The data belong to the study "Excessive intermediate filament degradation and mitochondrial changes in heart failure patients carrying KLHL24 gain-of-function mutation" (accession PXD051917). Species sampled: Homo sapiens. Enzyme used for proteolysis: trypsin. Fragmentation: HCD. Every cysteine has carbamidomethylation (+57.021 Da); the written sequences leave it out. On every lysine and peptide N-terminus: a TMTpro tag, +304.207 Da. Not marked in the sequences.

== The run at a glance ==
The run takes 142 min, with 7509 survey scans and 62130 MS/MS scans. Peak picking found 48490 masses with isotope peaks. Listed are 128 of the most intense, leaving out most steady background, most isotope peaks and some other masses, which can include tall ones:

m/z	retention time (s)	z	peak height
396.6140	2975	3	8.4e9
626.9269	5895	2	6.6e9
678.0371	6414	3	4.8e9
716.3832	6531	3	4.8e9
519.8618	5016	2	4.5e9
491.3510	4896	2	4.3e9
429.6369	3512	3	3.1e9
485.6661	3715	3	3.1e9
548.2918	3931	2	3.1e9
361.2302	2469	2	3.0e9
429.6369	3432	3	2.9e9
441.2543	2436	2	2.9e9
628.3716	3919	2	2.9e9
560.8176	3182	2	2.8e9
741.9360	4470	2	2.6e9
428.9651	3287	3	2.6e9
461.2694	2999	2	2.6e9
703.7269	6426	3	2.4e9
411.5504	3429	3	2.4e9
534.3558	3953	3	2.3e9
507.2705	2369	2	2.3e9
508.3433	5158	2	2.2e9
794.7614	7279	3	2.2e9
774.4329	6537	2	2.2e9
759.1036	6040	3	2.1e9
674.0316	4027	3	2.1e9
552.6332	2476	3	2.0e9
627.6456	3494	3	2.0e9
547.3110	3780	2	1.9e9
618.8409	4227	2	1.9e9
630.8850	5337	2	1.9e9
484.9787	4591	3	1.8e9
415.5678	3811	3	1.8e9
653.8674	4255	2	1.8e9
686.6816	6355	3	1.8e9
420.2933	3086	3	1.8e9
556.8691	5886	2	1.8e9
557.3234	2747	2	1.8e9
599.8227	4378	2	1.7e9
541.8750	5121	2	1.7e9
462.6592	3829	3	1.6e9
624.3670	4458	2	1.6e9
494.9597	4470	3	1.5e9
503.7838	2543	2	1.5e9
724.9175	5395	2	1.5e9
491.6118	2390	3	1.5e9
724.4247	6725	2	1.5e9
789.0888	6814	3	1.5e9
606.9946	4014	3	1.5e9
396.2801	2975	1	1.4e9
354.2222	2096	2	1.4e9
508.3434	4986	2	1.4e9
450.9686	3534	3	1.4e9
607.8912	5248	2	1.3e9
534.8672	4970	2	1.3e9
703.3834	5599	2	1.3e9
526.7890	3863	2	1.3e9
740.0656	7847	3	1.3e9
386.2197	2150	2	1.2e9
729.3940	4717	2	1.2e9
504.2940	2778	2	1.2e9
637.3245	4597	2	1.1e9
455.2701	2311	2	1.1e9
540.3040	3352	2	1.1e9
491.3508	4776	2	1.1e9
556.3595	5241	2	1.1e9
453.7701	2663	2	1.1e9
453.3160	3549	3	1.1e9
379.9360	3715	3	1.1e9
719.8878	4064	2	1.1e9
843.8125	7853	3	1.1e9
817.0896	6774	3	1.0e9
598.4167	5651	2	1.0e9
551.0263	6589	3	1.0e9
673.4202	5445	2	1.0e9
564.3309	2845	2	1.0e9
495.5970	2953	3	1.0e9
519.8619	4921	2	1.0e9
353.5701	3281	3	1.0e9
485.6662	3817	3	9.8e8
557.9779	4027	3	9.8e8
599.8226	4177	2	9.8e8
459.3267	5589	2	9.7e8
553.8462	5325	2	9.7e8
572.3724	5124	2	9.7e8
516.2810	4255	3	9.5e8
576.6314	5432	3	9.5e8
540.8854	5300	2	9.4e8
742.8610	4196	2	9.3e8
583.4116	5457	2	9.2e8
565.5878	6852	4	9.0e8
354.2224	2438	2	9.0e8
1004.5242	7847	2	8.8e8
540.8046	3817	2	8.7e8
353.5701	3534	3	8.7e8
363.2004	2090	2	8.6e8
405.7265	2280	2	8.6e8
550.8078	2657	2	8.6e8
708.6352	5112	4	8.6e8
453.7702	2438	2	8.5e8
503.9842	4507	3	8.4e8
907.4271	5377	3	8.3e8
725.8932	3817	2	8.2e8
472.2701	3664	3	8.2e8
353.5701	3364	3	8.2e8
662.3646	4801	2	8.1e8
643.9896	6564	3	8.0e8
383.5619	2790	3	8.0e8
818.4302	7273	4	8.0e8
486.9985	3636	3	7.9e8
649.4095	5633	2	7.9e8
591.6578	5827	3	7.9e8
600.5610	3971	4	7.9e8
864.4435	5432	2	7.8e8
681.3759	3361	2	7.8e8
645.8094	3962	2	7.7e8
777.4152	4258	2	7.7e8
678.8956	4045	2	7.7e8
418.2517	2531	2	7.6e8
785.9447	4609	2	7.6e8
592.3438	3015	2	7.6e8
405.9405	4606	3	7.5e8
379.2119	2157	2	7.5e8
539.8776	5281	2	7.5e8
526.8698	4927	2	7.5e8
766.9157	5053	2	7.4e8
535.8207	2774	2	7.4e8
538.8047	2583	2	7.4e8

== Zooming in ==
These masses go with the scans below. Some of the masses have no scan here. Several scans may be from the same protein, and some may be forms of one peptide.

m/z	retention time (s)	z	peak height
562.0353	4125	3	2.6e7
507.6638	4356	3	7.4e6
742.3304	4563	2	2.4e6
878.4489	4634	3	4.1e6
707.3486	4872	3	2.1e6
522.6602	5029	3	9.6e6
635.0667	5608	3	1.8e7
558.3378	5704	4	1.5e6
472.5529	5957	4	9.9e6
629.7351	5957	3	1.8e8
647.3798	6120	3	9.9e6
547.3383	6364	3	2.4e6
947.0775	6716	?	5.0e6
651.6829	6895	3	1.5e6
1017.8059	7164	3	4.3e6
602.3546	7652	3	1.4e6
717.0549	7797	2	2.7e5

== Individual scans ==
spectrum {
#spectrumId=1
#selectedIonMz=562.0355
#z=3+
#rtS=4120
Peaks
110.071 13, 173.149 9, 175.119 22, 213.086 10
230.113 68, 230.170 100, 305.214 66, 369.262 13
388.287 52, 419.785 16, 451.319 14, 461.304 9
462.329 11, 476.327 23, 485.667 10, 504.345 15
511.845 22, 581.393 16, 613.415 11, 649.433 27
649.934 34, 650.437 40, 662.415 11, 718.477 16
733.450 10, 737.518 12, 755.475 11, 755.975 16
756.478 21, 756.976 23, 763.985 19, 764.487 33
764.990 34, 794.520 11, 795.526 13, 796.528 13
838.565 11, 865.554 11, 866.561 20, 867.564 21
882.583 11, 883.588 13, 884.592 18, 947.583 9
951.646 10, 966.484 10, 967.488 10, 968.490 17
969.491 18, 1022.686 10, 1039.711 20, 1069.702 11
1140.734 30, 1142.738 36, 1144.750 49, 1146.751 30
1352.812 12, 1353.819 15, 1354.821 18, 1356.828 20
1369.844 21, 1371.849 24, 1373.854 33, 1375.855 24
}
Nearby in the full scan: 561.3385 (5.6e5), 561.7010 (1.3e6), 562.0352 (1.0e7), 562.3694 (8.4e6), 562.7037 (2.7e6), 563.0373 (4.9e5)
Best candidate: KTLAKPN
Match confidence: 0.95
Protein: Trifunctional enzyme subunit beta, mitochondrial (HADHB, P55084)
Assigned peaks: y2 230.113 | y3 662.415 | y4 733.450 | y6 947.583 | b1 737.518 | b1^2 369.262 | b2 838.565 | b2^2 419.785 | b3 951.646 | b3^2 476.327 | b4 1022.686 | b4^2 511.845 | y2-NH3 213.086 | whole tag 305.214

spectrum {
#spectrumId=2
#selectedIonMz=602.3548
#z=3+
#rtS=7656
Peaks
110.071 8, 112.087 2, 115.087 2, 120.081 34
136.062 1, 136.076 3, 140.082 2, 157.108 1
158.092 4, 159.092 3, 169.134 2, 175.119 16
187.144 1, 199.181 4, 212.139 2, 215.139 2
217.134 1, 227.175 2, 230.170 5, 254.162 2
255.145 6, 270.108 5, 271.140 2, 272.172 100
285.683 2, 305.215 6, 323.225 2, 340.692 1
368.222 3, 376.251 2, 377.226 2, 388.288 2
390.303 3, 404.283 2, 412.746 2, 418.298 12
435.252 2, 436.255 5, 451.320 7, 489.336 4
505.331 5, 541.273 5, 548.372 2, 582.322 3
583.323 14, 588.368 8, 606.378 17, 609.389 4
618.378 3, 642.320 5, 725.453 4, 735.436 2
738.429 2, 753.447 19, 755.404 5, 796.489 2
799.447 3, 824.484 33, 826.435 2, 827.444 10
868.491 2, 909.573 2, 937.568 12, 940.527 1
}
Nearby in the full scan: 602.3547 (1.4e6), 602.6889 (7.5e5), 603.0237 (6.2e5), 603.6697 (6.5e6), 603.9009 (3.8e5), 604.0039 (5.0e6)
Best candidate: LSTFALIITPGDPR
Match confidence: 0.99
Protein: Exostosin-like 3 (EXTL3, O43909)
Assigned peaks: y1 175.119 | y2 272.172 | y5 541.273 | y5^2 271.140 | y6 642.320 | y7 755.404 | y8 868.491 | b1 418.298 | b2 505.331 | b3 606.378 | b4 753.447 | b5 824.484 | b6 937.568 | y1-H2O 157.108 | y1-NH3 158.092 | y2-H2O 254.162 | y2-NH3 255.145 | b3-H2O 588.368 | b4-H2O 735.436 | a1 390.303 | a4 725.453 | a5 796.489 | a6 909.573 | int(IT-CO) 187.144 | int(LI-CO) 199.181 | int(IT) 215.139 | int(LI) 227.175 | int(PGD) 270.108 | imm R-NH3 112.087 | imm F 120.081 | whole tag 305.215

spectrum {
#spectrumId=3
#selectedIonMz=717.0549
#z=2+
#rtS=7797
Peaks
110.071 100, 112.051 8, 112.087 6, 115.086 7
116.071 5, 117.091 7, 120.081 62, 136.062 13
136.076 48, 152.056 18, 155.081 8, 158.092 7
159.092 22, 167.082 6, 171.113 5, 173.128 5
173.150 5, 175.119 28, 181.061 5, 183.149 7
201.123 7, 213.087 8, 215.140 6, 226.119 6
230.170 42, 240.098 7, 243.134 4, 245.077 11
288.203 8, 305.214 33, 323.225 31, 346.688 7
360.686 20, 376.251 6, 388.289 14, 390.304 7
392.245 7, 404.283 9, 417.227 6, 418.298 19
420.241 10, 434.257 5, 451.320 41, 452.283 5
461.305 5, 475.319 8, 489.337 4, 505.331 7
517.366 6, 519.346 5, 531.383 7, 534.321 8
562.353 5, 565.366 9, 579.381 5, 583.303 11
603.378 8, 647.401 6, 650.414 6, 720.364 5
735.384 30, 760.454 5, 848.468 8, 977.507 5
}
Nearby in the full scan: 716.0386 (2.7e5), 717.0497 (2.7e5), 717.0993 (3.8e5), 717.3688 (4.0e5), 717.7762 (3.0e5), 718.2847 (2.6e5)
Best candidate: unidentified

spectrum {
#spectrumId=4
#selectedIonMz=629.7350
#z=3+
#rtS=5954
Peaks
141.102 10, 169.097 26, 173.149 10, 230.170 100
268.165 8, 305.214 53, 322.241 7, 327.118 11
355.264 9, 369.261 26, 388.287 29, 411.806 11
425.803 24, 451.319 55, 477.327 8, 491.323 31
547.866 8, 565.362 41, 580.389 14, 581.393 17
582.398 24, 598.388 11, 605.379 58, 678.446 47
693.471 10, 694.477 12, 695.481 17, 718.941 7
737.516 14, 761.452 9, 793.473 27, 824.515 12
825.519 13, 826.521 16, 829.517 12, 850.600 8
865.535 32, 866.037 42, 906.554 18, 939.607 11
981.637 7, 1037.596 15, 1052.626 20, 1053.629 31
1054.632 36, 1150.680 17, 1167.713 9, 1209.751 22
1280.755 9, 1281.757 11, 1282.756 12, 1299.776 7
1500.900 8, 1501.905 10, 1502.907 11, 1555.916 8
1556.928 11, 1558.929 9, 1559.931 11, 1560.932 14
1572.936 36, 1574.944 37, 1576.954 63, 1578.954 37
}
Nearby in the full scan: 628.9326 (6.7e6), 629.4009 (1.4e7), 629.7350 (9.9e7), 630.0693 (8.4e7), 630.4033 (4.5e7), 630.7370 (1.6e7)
Best candidate: KLMLDLNK
Match confidence: 0.99
Protein: Trifunctional enzyme subunit beta, mitochondrial (HADHB, P55084)
Assigned peaks: y1 451.319 | y2 565.362 | y3 678.446 | y4 793.473 | y5 906.554 | y6 1037.596 | y7 1150.680 | b1 737.516 | b1^2 369.261 | b2 850.600 | b2^2 425.803 | b3 981.637 | b3^2 491.323 | b4^2 547.866 | b5 1209.751 | b5^2 605.379 | b7^2 718.941 | whole tag 305.214

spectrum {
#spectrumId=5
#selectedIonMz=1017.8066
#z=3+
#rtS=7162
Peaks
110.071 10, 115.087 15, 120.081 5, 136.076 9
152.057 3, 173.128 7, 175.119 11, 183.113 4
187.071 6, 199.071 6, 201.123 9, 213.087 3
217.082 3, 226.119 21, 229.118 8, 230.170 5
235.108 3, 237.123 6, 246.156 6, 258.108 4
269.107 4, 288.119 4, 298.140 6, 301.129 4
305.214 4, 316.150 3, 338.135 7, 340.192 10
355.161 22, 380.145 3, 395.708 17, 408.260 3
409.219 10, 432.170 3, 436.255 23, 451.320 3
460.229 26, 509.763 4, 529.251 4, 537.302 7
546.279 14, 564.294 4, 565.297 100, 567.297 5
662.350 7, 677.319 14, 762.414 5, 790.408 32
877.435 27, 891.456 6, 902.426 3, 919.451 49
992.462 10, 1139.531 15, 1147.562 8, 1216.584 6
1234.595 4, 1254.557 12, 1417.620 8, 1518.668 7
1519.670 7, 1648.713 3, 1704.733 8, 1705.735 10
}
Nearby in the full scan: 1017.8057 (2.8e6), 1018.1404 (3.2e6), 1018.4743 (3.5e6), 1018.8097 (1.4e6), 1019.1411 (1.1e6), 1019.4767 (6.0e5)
Best candidate: MEPQEVESLGETYDFDSIMHYAR
Match confidence: 0.99
Protein: Bone morphogenetic protein 1 (BMP1, P13497)
Assigned peaks: y1 175.119 | y2 246.156 | y3 409.219 | y4 546.279 | y5 677.319 | y6^2 395.708 | y7 877.435 | y8 992.462 | y9 1139.531 | y10 1254.557 | y11 1417.620 | y12 1518.668 | y14 1704.733 | b1 436.255 | b2 565.297 | b3 662.350 | b4 790.408 | b5 919.451 | b7 1147.562 | b8 1234.595 | y4-NH3 529.251 | b5-NH3 902.426 | b8-H2O 1216.584 | a1 408.260 | a2 537.302 | a4 762.414 | a5 891.456 | int(SL-CO) 173.128 | int(SL-H2O) 183.113 | int(GE) 187.071 | int(ES-H2O) 199.071 | int(SL) 201.123 | int(ES) 217.082 | int(PQ) 226.119 | int(EV) 229.118 | int(YA) 235.108 | int(QE) 258.108 | int(MH) 269.107 | int(GET) 288.119 | int(VES-H2O) 298.140 | int(HY) 301.129 | int(VES) 316.150 | int(EPQ) 355.161 | int(TYD) 380.145 | int(MHY) 432.170 | imm H 110.071 | imm F 120.081 | imm Y 136.076 | whole tag 305.214 | y12 isotope 1519.670 | y14 isotope 1705.735

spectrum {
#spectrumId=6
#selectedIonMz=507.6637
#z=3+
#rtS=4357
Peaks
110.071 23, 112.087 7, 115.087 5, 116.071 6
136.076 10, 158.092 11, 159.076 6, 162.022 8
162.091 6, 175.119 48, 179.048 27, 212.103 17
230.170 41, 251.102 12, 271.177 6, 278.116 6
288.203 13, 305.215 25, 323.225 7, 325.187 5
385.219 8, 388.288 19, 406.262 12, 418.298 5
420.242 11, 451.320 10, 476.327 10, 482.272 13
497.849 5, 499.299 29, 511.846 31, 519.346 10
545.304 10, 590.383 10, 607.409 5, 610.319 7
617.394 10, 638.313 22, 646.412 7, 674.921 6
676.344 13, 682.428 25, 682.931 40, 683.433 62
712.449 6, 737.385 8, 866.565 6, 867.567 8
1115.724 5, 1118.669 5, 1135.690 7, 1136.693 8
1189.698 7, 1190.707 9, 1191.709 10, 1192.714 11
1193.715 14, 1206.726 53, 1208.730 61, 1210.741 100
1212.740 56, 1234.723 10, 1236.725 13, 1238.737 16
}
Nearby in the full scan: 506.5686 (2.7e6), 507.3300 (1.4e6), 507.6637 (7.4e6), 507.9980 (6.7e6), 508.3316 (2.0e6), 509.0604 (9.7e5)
Best candidate: TLAKPNIR
Match confidence: 0.99
Protein: Trifunctional enzyme subunit beta, mitochondrial (HADHB, P55084)
Assigned peaks: y1 175.119 | y2 288.203 | y4 499.299 | y7 1115.724 | b1 406.262 | b2 519.346 | b3 590.383 | b4^2 511.846 | b6^2 617.394 | y1-NH3 158.092 | y2-NH3 271.177 | y3-NH3 385.219 | y4-NH3 482.272 | imm R-NH3 112.087 | whole tag 305.215

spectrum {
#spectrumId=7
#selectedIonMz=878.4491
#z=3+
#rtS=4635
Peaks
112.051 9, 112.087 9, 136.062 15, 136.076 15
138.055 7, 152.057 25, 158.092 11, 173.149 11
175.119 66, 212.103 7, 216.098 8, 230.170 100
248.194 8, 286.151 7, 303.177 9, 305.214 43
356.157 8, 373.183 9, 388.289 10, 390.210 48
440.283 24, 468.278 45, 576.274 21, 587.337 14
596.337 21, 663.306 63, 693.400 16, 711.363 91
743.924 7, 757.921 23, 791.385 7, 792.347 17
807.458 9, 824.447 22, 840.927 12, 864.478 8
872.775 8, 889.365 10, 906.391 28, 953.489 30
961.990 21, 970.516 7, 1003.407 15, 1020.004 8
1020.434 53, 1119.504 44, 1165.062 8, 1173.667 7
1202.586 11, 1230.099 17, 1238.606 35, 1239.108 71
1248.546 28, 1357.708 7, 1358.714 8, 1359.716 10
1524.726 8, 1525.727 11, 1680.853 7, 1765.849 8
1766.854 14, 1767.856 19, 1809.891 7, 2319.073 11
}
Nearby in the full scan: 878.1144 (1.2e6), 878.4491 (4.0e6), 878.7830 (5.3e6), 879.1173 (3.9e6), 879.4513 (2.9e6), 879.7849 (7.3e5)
Best candidate: YQDIEKEVNNESGESQR
Match confidence: 0.99
Protein: Cell death regulator Aven (AVEN, Q9NQS1)
Assigned peaks: y1 175.119 | y2 303.177 | y3 390.210 | y5 576.274 | y6 663.306 | y7 792.347 | y8 906.391 | y9 1020.434 | y10 1119.504 | y11 1248.546 | y12 1680.853 | y12^2 840.927 | y13 1809.891 | y14^2 961.990 | b1 468.278 | b2 596.337 | b3 711.363 | b4 824.447 | b5 953.489 | b6^2 693.400 | b7^2 757.921 | b8^2 807.458 | b9^2 864.478 | y1-NH3 158.092 | y2-NH3 286.151 | y3-NH3 373.183 | y8-NH3 889.365 | y9-NH3 1003.407 | a1 440.283 | precursor-NH3^3 872.775 | int(SQ) 216.098 | imm R-NH3 112.087 | imm Y 136.076 | whole tag 305.214

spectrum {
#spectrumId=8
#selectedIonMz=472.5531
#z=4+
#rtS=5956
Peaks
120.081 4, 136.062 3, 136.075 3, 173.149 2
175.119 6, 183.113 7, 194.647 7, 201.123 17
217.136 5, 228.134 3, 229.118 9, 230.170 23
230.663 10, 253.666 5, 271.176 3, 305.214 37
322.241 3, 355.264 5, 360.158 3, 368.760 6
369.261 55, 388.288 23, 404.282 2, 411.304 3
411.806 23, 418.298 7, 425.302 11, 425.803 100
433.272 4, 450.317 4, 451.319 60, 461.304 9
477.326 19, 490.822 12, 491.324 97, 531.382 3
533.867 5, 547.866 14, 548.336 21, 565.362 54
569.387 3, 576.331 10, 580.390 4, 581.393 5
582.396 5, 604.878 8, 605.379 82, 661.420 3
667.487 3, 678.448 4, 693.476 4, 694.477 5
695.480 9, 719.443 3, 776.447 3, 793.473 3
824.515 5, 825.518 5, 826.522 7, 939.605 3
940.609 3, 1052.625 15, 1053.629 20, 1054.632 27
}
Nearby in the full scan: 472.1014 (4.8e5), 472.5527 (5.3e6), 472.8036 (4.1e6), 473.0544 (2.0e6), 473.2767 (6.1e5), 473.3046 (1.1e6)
Same neutral mass as scan 4, at another charge and at about the same time. Recurring here: that scan's b2^2, b3^2, b4^2, b5^2, y1, y2, y3 and y4.
Best candidate: KLMLDLNK
Match confidence: 0.99
Protein: Trifunctional enzyme subunit beta, mitochondrial (HADHB, P55084)
Assigned peaks: y1 451.319 | y2 565.362 | y3 678.448 | y4 793.473 | b1^2 369.261 | b2^2 425.803 | b3^2 491.324 | b4^2 547.866 | b5^2 605.379 | y2-NH3 548.336 | y3-NH3 661.420 | y4-NH3 776.447 | int(LD-CO) 201.123 | int(LN) 228.134 | int(LD) 229.118 | int(MLD) 360.158 | whole tag 305.214

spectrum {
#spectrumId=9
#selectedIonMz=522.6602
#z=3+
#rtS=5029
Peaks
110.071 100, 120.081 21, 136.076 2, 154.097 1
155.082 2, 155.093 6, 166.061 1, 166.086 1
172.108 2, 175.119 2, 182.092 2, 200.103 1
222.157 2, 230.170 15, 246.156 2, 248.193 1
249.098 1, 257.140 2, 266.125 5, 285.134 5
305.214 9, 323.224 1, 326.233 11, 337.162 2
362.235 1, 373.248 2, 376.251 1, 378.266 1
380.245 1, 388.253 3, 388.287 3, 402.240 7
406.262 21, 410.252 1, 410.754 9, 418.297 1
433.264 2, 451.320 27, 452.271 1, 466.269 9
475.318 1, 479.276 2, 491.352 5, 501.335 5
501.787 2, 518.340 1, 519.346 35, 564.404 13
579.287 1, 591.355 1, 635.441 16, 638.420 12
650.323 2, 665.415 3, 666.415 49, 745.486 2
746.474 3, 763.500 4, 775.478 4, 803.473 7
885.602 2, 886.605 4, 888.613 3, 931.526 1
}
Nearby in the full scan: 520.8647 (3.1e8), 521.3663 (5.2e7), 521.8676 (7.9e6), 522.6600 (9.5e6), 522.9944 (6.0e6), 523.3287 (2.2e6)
Best candidate: TIFHQALK
Match confidence: 0.99
Protein: Small ribosomal subunit protein uS7m (MRPS7, Q9Y2R9)
Assigned peaks: y1 451.320 | y2 564.404 | y3 635.441 | y4 763.500 | b1 406.262 | b2 519.346 | b3 666.415 | b4 803.473 | b4^2 402.240 | b5 931.526 | b5^2 466.269 | b6^2 501.787 | y4-H2O 745.486 | y4-NH3 746.474 | b2-H2O 501.335 | a1 378.266 | a2 491.352 | a3 638.420 | a4 775.478 | int(QA-CO) 172.108 | int(QA) 200.103 | int(FH-CO) 257.140 | int(HQ) 266.125 | int(FH) 285.134 | int(HQA) 337.162 | imm H 110.071 | imm F 120.081 | whole tag 305.214

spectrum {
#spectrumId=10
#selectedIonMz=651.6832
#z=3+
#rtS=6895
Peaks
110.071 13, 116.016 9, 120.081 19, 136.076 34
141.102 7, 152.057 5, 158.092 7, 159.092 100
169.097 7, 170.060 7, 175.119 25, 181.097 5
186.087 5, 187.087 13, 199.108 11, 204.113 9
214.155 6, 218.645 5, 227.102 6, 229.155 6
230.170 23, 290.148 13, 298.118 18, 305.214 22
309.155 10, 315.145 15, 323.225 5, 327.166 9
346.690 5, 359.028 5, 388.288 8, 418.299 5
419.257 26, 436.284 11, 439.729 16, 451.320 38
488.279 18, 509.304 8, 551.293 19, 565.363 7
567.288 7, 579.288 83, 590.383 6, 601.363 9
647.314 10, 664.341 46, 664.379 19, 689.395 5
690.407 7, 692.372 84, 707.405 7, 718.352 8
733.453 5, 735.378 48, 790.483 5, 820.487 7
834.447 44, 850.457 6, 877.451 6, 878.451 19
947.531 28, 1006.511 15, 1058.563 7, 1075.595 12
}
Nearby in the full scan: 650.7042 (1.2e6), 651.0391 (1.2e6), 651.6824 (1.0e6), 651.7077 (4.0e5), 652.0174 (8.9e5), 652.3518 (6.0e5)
Best candidate: NCIWQLVAPTQYR
Match confidence: 0.99
Protein: Bone morphogenetic protein 1 (BMP1, P13497)
Assigned peaks: y1 175.119 | y4 567.288 | y5 664.341 | y6 735.378 | y7 834.447 | y8 947.531 | y9 1075.595 | b1 419.257 | b2 579.288 | b3 692.372 | b4 878.451 | b5 1006.511 | y1-NH3 158.092 | y5-NH3 647.314 | y6-NH3 718.352 | y9-NH3 1058.563 | a2 551.293 | a3 664.379 | a4 850.457 | int(AP-CO) 141.102 | int(AP) 169.097 | int(PT-H2O) 181.097 | int(PT) 199.108 | int(PTQ-H2O) 309.155 | int(WQ) 315.145 | int(PTQ) 327.166 | imm Y 136.076 | imm W 159.092 | whole tag 305.214

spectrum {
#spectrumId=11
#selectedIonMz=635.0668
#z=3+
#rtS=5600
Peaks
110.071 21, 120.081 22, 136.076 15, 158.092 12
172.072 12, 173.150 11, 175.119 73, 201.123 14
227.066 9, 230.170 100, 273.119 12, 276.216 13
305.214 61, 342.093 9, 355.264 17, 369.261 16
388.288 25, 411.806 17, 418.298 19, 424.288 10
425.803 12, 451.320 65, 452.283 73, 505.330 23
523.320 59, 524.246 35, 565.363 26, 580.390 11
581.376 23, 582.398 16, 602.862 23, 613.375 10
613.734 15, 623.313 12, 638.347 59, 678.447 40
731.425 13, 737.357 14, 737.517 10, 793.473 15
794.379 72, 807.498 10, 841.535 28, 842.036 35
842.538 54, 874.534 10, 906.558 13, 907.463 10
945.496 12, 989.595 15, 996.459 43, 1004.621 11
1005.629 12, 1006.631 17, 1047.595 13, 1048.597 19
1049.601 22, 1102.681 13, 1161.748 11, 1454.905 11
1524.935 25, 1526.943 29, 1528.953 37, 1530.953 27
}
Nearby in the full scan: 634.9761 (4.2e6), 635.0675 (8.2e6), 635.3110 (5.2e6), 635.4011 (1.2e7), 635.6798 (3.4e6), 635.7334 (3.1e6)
Relative to scan 8, this peptide measures about 16.00 Da heavier. The peaks in common include scan 8's b1^2, b2^2, y1, y2, y3 and y4. Moved by the same mass, divided by the ion's charge: that scan's b5^2 to 613.375.
Best candidate: KLM[Oxidation]LDLNK
Match confidence: 0.90
Protein: Trifunctional enzyme subunit beta, mitochondrial (HADHB, P55084)
Assigned peaks: y1 451.320 | y2 565.363 | y3 678.447 | y4 793.473 | y5 906.558 | b1 737.517 | b1^2 369.261 | b2^2 425.803 | b5^2 613.375 | y6-CH4SO 989.595 | y7-CH4SO 1102.681 | b5-CH4SO 1161.748 | precursor-CH4SO^3 613.734 | whole tag 305.214
Another precursor seems to contribute: FADQDDIGNVSFDR [z=3] - y1 175.119 | b2 523.320 | y4 524.246 | y5 623.313 | b3 638.347 | y6 737.357 | y7 794.379 | y8 907.463 | b6 996.459

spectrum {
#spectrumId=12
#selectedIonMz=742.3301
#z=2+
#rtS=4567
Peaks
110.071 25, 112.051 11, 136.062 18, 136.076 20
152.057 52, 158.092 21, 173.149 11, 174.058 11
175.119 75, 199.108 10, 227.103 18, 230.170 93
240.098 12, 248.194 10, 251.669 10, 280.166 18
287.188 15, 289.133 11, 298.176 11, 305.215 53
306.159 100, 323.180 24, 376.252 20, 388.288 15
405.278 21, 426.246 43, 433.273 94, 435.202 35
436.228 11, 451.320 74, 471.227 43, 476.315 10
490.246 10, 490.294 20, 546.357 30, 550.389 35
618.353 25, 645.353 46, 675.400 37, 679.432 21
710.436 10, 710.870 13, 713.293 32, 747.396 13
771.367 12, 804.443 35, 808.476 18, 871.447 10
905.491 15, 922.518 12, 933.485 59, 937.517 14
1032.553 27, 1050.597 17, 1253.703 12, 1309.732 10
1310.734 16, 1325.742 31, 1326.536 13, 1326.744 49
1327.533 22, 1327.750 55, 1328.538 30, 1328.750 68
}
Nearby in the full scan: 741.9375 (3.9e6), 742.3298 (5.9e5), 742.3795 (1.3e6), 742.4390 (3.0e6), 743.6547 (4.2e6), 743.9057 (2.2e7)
Best candidate: MYGDYDEMR
Match confidence: 0.98
Protein: Myocardial zonula adherens protein (MYZAP, P0CAP1)
Assigned peaks: y1 175.119 | y2 306.159 | y3 435.202 | y5 713.293 | b4 771.367 | y1-NH3 158.092 | y2-NH3 289.133 | imm Y 136.076 | whole tag 305.215
Another precursor seems to contribute: QLEEEVK [z=2] - y1 451.320 | b2 546.357 | y2 550.389 | b3 675.400 | y3 679.432 | b4 804.443 | y4 808.476 | b5 933.485 | y5 937.517 | b6 1032.553 | y6 1050.597

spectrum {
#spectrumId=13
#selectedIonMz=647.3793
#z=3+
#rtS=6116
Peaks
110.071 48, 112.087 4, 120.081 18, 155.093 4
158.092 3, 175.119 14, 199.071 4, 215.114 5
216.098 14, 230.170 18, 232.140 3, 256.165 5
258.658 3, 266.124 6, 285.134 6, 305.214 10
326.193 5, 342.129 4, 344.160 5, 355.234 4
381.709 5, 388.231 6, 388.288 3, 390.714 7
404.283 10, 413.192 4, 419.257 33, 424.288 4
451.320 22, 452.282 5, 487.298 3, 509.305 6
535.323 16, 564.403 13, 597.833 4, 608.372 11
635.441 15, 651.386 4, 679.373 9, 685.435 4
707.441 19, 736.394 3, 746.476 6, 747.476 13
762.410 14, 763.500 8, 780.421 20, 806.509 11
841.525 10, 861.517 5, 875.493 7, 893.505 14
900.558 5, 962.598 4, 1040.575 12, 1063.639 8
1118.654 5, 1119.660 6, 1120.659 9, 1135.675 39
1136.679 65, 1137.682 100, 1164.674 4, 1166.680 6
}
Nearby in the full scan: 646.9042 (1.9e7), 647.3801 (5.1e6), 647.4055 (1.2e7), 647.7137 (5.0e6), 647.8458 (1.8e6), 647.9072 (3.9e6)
Compared with scan 9, the neutral mass is about 374.16 Da heavier. Shared peaks include scan 9's y1, y2, y3 and y4. Shifted by that mass: scan 9's b1 to 780.421 (b4 here), b2 to 893.505 (b5 here), b3 to 1040.575 (b6 here).
Best candidate: NPYTIFHQALK
Match confidence: 0.99
Protein: Small ribosomal subunit protein uS7m (MRPS7, Q9Y2R9)
Assigned peaks: y1 451.320 | y2 564.403 | y3 635.441 | y4 763.500 | y5 900.558 | b1 419.257 | b3 679.373 | b4 780.421 | b5 893.505 | b6 1040.575 | y4-NH3 746.476 | b4-H2O 762.410 | b5-H2O 875.493 | int(FHQ) 413.192 | imm H 110.071 | imm F 120.081 | whole tag 305.214
Another precursor seems to contribute: FGVVVVGVGR [z=2] - y1 175.119 | y2 232.140 | y4 388.231 | y5 487.298 | b2 509.305 | b3 608.372 | y7 685.435 | b4 707.441 | b5 806.509 | y9 841.525 | b7 962.598

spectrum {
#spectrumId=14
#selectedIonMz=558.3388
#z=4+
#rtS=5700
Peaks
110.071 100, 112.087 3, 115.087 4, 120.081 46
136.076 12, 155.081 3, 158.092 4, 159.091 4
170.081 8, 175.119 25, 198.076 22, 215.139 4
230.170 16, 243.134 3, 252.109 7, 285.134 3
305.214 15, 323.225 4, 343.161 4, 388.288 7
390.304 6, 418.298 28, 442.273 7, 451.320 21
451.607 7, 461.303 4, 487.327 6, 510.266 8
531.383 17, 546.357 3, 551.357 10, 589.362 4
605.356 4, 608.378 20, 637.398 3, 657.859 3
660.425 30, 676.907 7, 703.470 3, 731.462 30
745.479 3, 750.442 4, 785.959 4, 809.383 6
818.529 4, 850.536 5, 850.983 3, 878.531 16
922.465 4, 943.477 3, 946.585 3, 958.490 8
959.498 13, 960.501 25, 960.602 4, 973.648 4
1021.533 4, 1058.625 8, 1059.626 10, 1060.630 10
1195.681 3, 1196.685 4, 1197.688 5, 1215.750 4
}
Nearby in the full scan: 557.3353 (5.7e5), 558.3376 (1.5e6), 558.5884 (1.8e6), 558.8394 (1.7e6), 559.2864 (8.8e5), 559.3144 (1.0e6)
Best candidate: LLEAFHNQGPVIKR
Match confidence: 0.99
Protein: Small ribosomal subunit protein uS7m (MRPS7, Q9Y2R9)
Assigned peaks: y1 175.119 | y6 973.648 | y6^2 487.327 | y7^2 551.357 | y8 1215.750 | y8^2 608.378 | y9^2 676.907 | y9^3 451.607 | y10^2 750.442 | y11^2 785.959 | b1 418.298 | b2 531.383 | b3 660.425 | b4 731.462 | b5 878.531 | b9^2 657.859 | y1-NH3 158.092 | a1 390.304 | a4 703.470 | a5 850.536 | int(GP) 155.081 | int(LE-CO) 215.139 | int(LE) 243.134 | int(HN) 252.109 | int(FH) 285.134 | imm H 110.071 | imm R-NH3 112.087 | imm F 120.081 | whole tag 305.214

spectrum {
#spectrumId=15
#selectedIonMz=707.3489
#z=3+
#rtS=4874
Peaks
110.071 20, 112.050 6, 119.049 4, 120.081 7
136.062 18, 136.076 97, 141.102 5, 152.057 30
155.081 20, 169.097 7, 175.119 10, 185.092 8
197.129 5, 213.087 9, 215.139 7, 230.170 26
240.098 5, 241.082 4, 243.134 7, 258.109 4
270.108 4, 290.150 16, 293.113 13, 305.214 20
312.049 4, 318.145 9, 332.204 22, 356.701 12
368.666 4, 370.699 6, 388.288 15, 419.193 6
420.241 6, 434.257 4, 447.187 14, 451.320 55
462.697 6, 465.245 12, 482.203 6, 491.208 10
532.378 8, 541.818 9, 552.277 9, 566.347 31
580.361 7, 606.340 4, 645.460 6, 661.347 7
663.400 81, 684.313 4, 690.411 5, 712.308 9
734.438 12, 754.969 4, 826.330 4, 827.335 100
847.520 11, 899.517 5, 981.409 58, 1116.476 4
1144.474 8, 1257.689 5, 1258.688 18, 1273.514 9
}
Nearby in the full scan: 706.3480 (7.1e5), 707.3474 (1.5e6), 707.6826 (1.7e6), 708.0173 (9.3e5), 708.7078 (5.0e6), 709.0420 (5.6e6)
Best candidate: CSCDPGYELAPDK
Match confidence: 0.99
Protein: Bone morphogenetic protein 1 (BMP1, P13497)
Assigned peaks: y1 451.320 | y2 566.347 | y3 663.400 | y3^2 332.204 | y4 734.438 | y5 847.520 | b1 465.245 | b2 552.277 | b3 712.308 | b4 827.335 | b6 981.409 | b7 1144.474 | b8 1273.514 | a3 684.313 | a7 1116.476 | int(AP-CO) 141.102 | int(PG) 155.081 | int(AP) 169.097 | int(DP-CO) 185.092 | int(DP) 213.087 | int(EL-CO) 215.139 | int(EL) 243.134 | int(DPG) 270.108 | int(YE) 293.113 | int(PGY) 318.145 | int(PGYE) 447.187 | imm Y 136.076 | whole tag 305.214

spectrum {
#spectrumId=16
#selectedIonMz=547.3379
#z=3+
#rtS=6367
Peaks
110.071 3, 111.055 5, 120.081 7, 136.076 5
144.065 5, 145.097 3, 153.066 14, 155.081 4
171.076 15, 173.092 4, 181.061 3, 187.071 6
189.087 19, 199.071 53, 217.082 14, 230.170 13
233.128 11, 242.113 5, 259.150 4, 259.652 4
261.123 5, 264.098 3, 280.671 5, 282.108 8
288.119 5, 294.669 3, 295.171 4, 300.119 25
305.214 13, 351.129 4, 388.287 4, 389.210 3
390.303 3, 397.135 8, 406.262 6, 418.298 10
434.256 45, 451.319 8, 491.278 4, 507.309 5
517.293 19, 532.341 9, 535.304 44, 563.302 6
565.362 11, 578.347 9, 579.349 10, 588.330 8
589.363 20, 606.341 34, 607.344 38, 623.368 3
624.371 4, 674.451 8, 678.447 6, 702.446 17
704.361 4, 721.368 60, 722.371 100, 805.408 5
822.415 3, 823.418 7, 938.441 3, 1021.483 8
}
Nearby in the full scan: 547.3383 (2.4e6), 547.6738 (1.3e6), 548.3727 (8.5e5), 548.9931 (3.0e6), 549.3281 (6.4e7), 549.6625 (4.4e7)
Best candidate: LNGLPYLNK
Match confidence: 0.90
Protein: Exostosin-like 3 (EXTL3, O43909)
Assigned peaks: y1 451.319 | y2 565.362 | y3 678.447 | b1 418.298 | b2 532.341 | b3 589.363 | b4 702.446 | a1 390.303 | a4 674.451 | imm Y 136.076 | whole tag 305.214

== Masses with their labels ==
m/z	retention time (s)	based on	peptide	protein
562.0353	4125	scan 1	KTLAKPN	HADHB
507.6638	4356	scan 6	TLAKPNIR	HADHB
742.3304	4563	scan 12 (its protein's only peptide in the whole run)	MYGDYDEMR	MYZAP (rests on one peptide)
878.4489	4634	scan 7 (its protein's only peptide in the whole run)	YQDIEKEVNNESGESQR	AVEN (rests on one peptide)
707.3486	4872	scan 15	CSCDPGYELAPDK	BMP1
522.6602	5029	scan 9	TIFHQALK	MRPS7
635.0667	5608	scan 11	KLM[Oxidation]LDLNK	HADHB
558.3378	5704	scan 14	LLEAFHNQGPVIKR	MRPS7
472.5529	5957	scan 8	KLMLDLNK	HADHB
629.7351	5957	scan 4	KLMLDLNK	HADHB
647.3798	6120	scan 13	NPYTIFHQALK	MRPS7
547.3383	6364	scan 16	LNGLPYLNK	EXTL3
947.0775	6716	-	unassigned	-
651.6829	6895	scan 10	NCIWQLVAPTQYR	BMP1
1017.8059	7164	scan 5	MEPQEVESLGETYDFDSIMHYAR	BMP1
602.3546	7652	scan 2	LSTFALIITPGDPR	EXTL3
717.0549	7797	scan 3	unassigned	-

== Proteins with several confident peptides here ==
- Scans 1, 4, 6, 8 and 11: 3 peptides of Trifunctional enzyme subunit beta, mitochondrial (HADHB, P55084). These scans cover residues 44-52 and 181-188 of its 474 residues.
- Scans 2 and 16: 2 peptides of Exostosin-like 3 (EXTL3, O43909). These scans cover residues 427-440 and 683-691 of its 919 residues.
- Scans 5, 10 and 15: 3 peptides of Bone morphogenetic protein 1 (BMP1, P13497). These scans cover residues 252-274, 572-584 and 616-628 of its 986 residues.
- Scans 9, 13 and 14: 3 peptides of Small ribosomal subunit protein uS7m (MRPS7, Q9Y2R9). These scans cover residues 140-150 and 209-222 of its 242 residues.